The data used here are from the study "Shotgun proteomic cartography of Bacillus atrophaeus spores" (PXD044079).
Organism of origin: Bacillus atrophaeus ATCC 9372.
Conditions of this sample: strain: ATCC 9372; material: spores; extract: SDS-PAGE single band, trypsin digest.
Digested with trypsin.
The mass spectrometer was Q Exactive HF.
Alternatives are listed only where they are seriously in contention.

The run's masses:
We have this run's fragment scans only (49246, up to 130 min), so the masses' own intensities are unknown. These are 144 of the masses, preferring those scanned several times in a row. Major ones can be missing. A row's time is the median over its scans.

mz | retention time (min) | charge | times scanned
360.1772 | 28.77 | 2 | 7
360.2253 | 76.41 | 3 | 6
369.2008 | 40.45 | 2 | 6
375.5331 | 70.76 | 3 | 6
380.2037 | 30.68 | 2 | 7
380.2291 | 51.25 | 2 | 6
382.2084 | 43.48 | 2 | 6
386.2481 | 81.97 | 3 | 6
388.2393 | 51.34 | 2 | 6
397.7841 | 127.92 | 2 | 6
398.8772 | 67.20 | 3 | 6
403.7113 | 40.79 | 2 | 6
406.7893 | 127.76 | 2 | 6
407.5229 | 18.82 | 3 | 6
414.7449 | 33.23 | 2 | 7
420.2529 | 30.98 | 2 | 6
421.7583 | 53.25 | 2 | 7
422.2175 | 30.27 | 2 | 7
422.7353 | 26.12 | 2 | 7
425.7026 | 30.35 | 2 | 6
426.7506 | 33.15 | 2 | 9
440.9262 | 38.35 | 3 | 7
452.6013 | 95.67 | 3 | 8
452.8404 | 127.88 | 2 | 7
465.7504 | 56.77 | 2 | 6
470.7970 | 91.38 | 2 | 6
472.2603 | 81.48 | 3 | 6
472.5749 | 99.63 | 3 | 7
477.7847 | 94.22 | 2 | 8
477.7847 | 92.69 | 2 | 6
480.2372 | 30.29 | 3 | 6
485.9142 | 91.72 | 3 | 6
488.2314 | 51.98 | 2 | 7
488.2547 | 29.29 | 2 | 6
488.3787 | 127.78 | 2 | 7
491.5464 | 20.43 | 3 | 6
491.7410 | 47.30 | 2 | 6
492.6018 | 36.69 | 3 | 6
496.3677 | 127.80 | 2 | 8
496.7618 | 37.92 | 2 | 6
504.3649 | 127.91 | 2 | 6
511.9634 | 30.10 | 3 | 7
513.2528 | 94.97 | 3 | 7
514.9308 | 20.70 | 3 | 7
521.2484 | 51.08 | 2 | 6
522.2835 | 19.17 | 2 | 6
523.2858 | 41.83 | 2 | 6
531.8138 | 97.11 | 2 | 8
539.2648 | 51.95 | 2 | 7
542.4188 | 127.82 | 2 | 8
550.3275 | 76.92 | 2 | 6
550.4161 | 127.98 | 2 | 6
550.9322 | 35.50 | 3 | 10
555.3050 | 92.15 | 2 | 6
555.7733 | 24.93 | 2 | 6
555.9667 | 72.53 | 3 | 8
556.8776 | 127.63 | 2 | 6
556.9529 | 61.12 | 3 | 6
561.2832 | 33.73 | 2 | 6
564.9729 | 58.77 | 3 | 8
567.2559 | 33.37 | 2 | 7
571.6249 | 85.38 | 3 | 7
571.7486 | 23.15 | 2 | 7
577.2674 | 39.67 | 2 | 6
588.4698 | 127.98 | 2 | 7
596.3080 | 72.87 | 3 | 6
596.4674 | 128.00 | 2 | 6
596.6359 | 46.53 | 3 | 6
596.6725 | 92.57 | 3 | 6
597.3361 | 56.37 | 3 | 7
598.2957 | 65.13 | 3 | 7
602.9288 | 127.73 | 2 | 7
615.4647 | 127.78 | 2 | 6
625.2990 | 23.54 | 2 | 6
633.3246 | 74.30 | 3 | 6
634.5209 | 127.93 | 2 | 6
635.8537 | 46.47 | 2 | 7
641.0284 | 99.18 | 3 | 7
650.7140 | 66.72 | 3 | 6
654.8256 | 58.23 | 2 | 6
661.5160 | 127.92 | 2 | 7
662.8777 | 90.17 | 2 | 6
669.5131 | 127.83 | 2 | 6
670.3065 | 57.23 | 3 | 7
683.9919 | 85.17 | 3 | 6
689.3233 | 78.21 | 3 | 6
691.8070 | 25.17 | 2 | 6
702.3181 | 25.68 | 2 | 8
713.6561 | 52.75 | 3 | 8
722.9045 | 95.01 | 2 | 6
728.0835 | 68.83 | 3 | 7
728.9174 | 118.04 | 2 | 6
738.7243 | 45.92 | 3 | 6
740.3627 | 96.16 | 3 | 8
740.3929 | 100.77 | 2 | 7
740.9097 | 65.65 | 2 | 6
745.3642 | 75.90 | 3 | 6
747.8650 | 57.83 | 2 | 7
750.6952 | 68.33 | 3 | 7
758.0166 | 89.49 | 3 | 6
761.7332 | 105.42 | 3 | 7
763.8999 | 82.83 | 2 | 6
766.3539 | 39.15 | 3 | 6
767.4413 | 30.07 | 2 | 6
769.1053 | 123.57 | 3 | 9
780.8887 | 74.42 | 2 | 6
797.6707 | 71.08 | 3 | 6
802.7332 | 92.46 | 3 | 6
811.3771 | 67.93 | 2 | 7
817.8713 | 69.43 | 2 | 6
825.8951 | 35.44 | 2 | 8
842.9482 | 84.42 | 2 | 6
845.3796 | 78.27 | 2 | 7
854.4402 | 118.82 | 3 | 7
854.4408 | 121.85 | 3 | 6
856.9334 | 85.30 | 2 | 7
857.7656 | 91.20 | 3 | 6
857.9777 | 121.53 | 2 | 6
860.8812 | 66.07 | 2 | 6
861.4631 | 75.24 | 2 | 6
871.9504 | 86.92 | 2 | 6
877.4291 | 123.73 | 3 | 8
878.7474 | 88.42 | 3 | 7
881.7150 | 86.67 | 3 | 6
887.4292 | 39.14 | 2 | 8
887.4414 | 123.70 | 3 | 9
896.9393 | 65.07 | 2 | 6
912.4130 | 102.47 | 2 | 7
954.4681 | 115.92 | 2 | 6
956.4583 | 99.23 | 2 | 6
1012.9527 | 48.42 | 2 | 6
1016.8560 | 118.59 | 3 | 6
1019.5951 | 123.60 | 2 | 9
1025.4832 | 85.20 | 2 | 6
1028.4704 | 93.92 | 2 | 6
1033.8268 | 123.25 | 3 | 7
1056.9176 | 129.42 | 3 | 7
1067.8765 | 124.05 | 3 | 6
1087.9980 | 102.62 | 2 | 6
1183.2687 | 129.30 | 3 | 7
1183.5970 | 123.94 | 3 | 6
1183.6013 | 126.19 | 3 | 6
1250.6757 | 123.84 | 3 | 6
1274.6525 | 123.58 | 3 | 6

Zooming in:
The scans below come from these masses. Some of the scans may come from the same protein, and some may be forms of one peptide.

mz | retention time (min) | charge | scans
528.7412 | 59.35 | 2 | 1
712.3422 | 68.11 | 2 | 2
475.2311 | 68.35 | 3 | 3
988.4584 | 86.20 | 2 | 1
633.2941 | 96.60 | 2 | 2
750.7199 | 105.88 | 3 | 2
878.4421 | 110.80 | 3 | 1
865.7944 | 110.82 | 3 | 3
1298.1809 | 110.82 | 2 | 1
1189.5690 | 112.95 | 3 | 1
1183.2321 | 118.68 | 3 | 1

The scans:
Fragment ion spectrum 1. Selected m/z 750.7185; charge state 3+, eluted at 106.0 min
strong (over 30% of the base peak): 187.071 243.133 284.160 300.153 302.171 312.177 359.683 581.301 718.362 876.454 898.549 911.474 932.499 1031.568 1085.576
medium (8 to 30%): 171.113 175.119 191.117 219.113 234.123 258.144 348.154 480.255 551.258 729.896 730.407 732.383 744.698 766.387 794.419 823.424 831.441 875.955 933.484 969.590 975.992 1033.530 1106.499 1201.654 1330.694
Fragment annotation:
GI internal	171.113
y1	175.119
b2	187.071
AF-CO internal	191.117
AF internal	219.113
EL internal	243.133
EK internal	258.144
b3	300.153
y6^2+	359.683
y4	480.255
y5	581.301
y6	718.362
y13^2+	729.896
precursor-H2O^3+	744.698
y14^2+	794.419
y7	831.441
y15^2+	875.955
y15^2+ isotope	876.454
y16^2+	911.474
y8	932.499
y17^2+	975.992
y9	1031.568
b10	1106.499
y11	1201.654
y12	1330.694
Sequences that fit:
1) GELEAYEKEGIVTLHTAFSR	99%
From: Bifunctional cytochrome P450/NADPH--P450 reductase (BATR1942_01195, A0ABN3Z921)

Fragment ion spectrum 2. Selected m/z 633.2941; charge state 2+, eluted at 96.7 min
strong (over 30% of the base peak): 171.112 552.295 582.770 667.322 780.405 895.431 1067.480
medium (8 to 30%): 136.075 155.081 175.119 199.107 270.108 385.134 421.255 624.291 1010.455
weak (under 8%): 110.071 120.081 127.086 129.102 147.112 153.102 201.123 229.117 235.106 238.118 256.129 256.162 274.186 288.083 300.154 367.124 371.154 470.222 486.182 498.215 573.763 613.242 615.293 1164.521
Fragment annotation:
Imm-F	120.081
PG-CO internal	127.086
PG internal	155.081
a2	171.112
y1	175.119
b2	199.107
DI-CO internal	201.123
DI internal	229.117
b3-H2O	238.118
b3	256.129
PGD internal	270.108
y2	274.186
GDD internal	288.083
b4	371.154
PGDD internal	385.134
y3	421.255
b5	486.182
PGDDI internal	498.215
y4	552.295
y10-H2O^2+	573.763
y10^2+	582.770
PGDDID internal	613.242
precursor-H2O^2+	624.291
y5	667.322
y6	780.405
y7	895.431
y8	1010.455
y9	1067.480
Sequences that fit:
1) TPGDDIDMFVR	99%
From: Bifunctional cytochrome P450/NADPH--P450 reductase (BATR1942_01195, A0ABN3Z921)

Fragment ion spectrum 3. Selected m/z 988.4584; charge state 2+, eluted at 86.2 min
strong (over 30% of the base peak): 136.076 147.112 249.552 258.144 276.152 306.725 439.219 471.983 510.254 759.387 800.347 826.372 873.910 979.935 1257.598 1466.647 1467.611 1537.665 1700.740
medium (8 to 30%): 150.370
Fragment annotation:
Imm-Y	136.076
y1	147.112
y2-H2O	258.144
y2	276.152
y3	439.219
y4	510.254
y12^2+	759.387
y14^2+	873.910
precursor-NH3^2+	979.935
y10	1257.598
b12	1466.647
b13	1537.665
b14	1700.740
Sequences that fit:
1) NDNDFIYRGELEAYEK	90%
From: Bifunctional cytochrome P450/NADPH--P450 reductase (BATR1942_01195, A0ABN3Z921)

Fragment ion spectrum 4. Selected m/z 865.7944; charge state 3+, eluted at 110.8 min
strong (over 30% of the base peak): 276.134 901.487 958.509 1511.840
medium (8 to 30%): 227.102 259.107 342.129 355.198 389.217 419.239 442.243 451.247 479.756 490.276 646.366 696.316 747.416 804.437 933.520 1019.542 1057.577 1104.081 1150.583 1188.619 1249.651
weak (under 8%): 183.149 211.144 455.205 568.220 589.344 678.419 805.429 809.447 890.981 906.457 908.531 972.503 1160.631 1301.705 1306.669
Fragment annotation:
LP-CO internal	183.149
LP internal	211.144
PE internal	227.102
b2-NH3	259.107
b2	276.134
PED internal	342.129
PEK internal	355.198
b3	389.217
y3	419.239
y9-H2O^2+	442.243
y9^2+	451.247
y10^2+	479.756
y4	490.276
PEDPE internal	568.220
y5	589.344
y6	646.366
PEKPII internal	678.419
PEDPEK internal	696.316
y7	747.416
y8	804.437
y9	901.487
y18^2+	933.520
y10	958.509
y11	1057.577
y21^2+	1104.081
y22^2+	1160.631
y12	1188.619
y13	1301.705
y15	1511.840
Sequences that fit:
1) FQLPEDPEKPIIMVGPGTGVAPFR	99%
From: Bifunctional cytochrome P450/NADPH--P450 reductase (BATR1942_01195, A0ABN3Z921)

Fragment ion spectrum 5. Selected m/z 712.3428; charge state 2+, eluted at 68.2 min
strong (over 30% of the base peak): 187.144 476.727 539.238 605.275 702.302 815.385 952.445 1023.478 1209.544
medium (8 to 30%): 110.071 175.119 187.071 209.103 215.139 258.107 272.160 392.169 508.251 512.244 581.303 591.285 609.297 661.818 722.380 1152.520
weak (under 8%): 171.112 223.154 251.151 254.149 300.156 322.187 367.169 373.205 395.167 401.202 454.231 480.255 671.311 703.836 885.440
Fragment annotation:
Imm-H	110.071
LG internal	171.112
y1	175.119
GE internal	187.071
a2	187.144
AH internal	209.103
b2	215.139
HL-CO internal	223.154
HL internal	251.151
b3-H2O	254.149
GEA internal	258.107
b3	272.160
LGE internal	300.156
AHL internal	322.187
a4	373.205
y3	392.169
GEAH internal	395.167
b4	401.202
b5-H2O	454.231
y7^2+	476.727
y8^2+	512.244
y4	539.238
a6	581.303
b6-H2O	591.285
y10^2+	605.275
b6	609.297
y11^2+	661.818
y5	702.302
b7	722.380
y6	815.385
b8	885.440
y7	952.445
y8	1023.478
y9	1152.520
y10	1209.544
Sequences that fit:
1) TLGEAHLYFGC(+57.02)R	99%
From: Bifunctional cytochrome P450/NADPH--P450 reductase (BATR1942_01195, A0ABN3Z921)

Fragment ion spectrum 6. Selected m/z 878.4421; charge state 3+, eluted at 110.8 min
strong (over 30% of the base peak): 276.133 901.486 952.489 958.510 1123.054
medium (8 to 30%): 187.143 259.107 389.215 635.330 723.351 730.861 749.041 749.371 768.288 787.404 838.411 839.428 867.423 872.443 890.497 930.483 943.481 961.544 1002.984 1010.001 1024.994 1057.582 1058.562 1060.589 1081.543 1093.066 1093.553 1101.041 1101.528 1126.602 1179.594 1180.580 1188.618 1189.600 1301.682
Fragment annotation:
b2-NH3	259.107
b2	276.133
b3	389.215
b12^2+	723.351
y21^3+	749.041
y21^3+ isotope	749.371
y8-NH3	787.404
b14^2+	838.411
precursor-H2O^3+	872.443
y9	901.486
y18-H2O^2+	943.481
y18^2+	952.489
y10	958.510
y19^2+	1010.001
y11	1057.582
y21^2+	1123.054
y22^2+	1179.594
y12	1188.618
Sequences that fit:
1) FQLPEDPEKPIIMVGPGTGVAPFR + a calcium ion in place of two protons (+37.947 Da) (site open)	40%
From: Bifunctional cytochrome P450/NADPH--P450 reductase (BATR1942_01195, A0ABN3Z921), if the peptide is right

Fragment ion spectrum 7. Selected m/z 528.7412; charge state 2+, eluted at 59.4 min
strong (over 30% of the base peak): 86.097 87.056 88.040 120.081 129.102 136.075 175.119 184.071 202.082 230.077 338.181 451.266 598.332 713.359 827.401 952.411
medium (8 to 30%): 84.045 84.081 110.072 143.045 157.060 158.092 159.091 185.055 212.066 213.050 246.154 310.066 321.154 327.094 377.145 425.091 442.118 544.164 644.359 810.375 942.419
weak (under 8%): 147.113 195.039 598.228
Fragment annotation:
Imm-L/I	86.097
a1	87.056
Imm-D	88.040
Imm-F	120.081
Imm-Y	136.075
y1-NH3	158.092
y1	175.119
a2	202.082
b2-H2O	212.066
b2-NH3	213.050
b2	230.077
y2-NH3	321.154
b3-NH3	327.094
y2	338.181
NDF internal	377.145
b4-NH3	442.118
y3	451.266
y4	598.332
y5	713.359
y6-NH3	810.375
y6	827.401
Sequences that fit:
1) NDNDFIYR	99%
From: Bifunctional cytochrome P450/NADPH--P450 reductase (BATR1942_01195, A0ABN3Z921)

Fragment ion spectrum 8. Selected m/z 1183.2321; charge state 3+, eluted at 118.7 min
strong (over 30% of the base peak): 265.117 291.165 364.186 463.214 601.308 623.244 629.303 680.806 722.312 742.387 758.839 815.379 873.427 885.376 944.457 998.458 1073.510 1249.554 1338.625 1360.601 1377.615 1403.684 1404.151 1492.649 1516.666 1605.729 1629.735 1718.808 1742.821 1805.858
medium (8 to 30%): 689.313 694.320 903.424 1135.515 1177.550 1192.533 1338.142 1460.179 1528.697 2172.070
Fragment annotation:
b2	265.117
y3	291.165
b3	364.186
y5	463.214
a5	601.308
y6	623.244
b5	629.303
y13-NH3^2+	680.806
y13^2+	689.313
b12^2+	694.320
y7	722.312
b6	742.387
b13^2+	758.839
b14^2+	815.379
b7	873.427
y8	885.376
y17^2+	903.424
b8	944.457
y9	998.458
b9	1073.510
y10	1135.515
precursor-NH3^3+	1177.550
y11	1192.533
y12	1249.554
y25^2+	1338.142
y13-NH3	1360.601
y13	1377.615
y27^2+	1460.179
y14	1492.649
b13	1516.666
y15	1605.729
y16	1718.808
b15	1742.821
y17	1805.858
Sequences that fit:
1) TYVQHLMAENAEELISILDQGGHLYVC(+57.02)GDGSK	99%
From: Bifunctional cytochrome P450/NADPH--P450 reductase (BATR1942_01195, A0ABN3Z921)

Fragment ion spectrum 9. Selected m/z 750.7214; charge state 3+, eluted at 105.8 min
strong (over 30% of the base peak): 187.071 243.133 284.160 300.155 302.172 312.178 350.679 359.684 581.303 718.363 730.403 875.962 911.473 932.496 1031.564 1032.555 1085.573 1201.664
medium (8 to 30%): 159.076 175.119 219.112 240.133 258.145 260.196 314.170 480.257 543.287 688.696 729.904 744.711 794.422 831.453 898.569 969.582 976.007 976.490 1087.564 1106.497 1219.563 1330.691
Same precursor as scan 1 and at about the same time. Shared peaks include scan 1's y9, y11, y12, y13^2+, y14^2+, y15^2+, y16^2+ and y17^2+.
Fragment annotation:
a2	159.076
y1	175.119
b2	187.071
AF internal	219.112
EK-H2O internal	240.133
EL internal	243.133
EK internal	258.145
b3	300.155
LEA internal	314.170
y6-H2O^2+	350.679
y6^2+	359.684
y4	480.257
y5	581.303
y18^3+	688.696
y6	718.363
y13^2+	729.904
y13^2+ isotope	730.403
precursor-H2O^3+	744.711
y14^2+	794.422
y7	831.453
y15^2+	875.962
y16^2+	911.473
y8	932.496
y17^2+	976.007
y9	1031.564
y18^2+	1032.555
b10	1106.497
y11	1201.664
b11	1219.563
y12	1330.691
Sequences that fit:
1) GELEAYEKEGIVTLHTAFSR	99%
From: Bifunctional cytochrome P450/NADPH--P450 reductase (BATR1942_01195, A0ABN3Z921)

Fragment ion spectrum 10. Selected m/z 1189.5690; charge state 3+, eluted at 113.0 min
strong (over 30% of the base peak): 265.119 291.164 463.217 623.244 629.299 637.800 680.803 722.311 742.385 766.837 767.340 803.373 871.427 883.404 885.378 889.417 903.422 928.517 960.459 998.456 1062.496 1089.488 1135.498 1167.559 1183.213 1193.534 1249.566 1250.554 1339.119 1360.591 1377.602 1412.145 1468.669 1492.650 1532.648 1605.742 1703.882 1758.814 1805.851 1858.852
Fragment annotation:
b2	265.119
y3	291.164
y5	463.217
y6	623.244
b5	629.299
b11^2+	637.800
y13-NH3^2+	680.803
y7	722.311
b6	742.385
b13^2+	766.837
b13^2+ isotope	767.340
y15^2+	803.373
b7-H2O	871.427
y8	885.378
b7	889.417
y17^2+	903.422
b8	960.459
y9	998.456
b9	1089.488
y10	1135.498
y12	1249.566
y13-NH3	1360.591
y13	1377.602
b13-CH4SO	1468.669
y14	1492.650
b13	1532.648
y15	1605.742
b15	1758.814
y17	1805.851
Sequences that fit:
1) TYVQHLM(+15.99)AENAEELISILDQGGHLYVC(+57.02)GDGSK via the M+3 peak	99%
From: Bifunctional cytochrome P450/NADPH--P450 reductase (BATR1942_01195, A0ABN3Z921)

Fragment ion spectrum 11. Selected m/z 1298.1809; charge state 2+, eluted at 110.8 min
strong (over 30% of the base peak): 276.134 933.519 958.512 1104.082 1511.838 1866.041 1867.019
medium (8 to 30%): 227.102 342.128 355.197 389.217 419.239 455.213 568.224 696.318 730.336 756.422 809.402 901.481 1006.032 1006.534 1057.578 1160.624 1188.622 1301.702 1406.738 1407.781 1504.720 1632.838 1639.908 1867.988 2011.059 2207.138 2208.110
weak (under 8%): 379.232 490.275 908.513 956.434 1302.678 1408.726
Same neutral mass as scan 4, at another charge and at about the same time. Recurring here: scan 4's y10, y11, y12, y13, y15, y18^2+, y21^2+ and y22^2+.
Fragment annotation:
PE internal	227.102
b2	276.134
PED internal	342.128
PEK internal	355.197
b3	389.217
y3	419.239
LPED internal	455.213
y4	490.275
PEDPE internal	568.224
PEDPEK internal	696.318
b6	730.336
y15^2+	756.422
y9	901.481
y18^2+	933.519
b8	956.434
y10	958.512
y11	1057.578
y21^2+	1104.082
y22^2+	1160.624
y12	1188.622
y13	1301.702
y15	1511.838
y16	1639.908
y18	1866.041
y21	2207.138
Sequences that fit:
1) FQLPEDPEKPIIMVGPGTGVAPFR	99%
From: Bifunctional cytochrome P450/NADPH--P450 reductase (BATR1942_01195, A0ABN3Z921)

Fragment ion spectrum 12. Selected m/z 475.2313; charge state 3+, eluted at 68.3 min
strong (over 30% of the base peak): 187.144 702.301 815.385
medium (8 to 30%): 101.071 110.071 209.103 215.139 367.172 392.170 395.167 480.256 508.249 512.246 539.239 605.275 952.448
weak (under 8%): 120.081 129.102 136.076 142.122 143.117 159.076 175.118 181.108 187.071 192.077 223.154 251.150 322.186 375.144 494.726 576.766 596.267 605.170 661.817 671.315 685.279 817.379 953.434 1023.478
Same neutral mass as scan 5, at another charge and at about the same time. Recurring here: scan 5's y4, y5, y6, y7, y8, y8^2+, y10^2+ and y11^2+.
Fragment annotation:
Imm-H	110.071
Imm-F	120.081
Imm-Y	136.076
GE-CO internal	159.076
y1	175.118
AH-CO internal	181.108
GE internal	187.071
a2	187.144
AH internal	209.103
b2	215.139
HL-CO internal	223.154
HL internal	251.150
AHL internal	322.186
y3-NH3	375.144
y3	392.170
GEAH internal	395.167
y8^2+	512.246
y4	539.239
y9^2+	576.766
y10-H2O^2+	596.267
y10^2+	605.275
y11^2+	661.817
y5-NH3	685.279
y5	702.301
y6	815.385
y7	952.448
y8	1023.478
Sequences that fit:
1) TLGEAHLYFGC(+57.02)R	99%
From: Bifunctional cytochrome P450/NADPH--P450 reductase (BATR1942_01195, A0ABN3Z921)

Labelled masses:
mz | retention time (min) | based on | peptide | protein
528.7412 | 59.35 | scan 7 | NDNDFIYR | Bifunctional cytochrome P450/NADPH--P450 reductase (A0ABN3Z921)
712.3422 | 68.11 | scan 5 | TLGEAHLYFGC(+57.02)R | Bifunctional cytochrome P450/NADPH--P450 reductase (A0ABN3Z921)
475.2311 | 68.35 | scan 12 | TLGEAHLYFGC(+57.02)R | Bifunctional cytochrome P450/NADPH--P450 reductase (A0ABN3Z921)
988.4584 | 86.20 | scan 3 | NDNDFIYRGELEAYEK | Bifunctional cytochrome P450/NADPH--P450 reductase (A0ABN3Z921)
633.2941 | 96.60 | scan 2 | TPGDDIDMFVR | Bifunctional cytochrome P450/NADPH--P450 reductase (A0ABN3Z921)
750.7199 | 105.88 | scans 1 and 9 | GELEAYEKEGIVTLHTAFSR | Bifunctional cytochrome P450/NADPH--P450 reductase (A0ABN3Z921)
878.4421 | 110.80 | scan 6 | FQLPEDPEKPIIMVGPGTGVAPFR plus a calcium ion in place of two protons (+37.947 Da), site not determined (only a guess) | Bifunctional cytochrome P450/NADPH--P450 reductase (A0ABN3Z921), if the peptide is right
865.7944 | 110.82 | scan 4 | FQLPEDPEKPIIMVGPGTGVAPFR | Bifunctional cytochrome P450/NADPH--P450 reductase (A0ABN3Z921)
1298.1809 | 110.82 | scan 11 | FQLPEDPEKPIIMVGPGTGVAPFR | Bifunctional cytochrome P450/NADPH--P450 reductase (A0ABN3Z921)
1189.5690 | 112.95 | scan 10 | TYVQHLM(+15.99)AENAEELISILDQGGHLYVC(+57.02)GDGSK via the M+3 peak | Bifunctional cytochrome P450/NADPH--P450 reductase (A0ABN3Z921)
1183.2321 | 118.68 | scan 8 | TYVQHLMAENAEELISILDQGGHLYVC(+57.02)GDGSK | Bifunctional cytochrome P450/NADPH--P450 reductase (A0ABN3Z921)

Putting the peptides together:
- Scans 1, 2, 3, 4, 5, 7, 8, 9, 10, 11 and 12: 7 peptides of Bifunctional cytochrome P450/NADPH--P450 reductase (BATR1942_01195, A0ABN3Z921). These scans cover residues 885-895, 901-924, 939-978 and 985-1016 of its 1061 residues. Scan 6 may belong here too.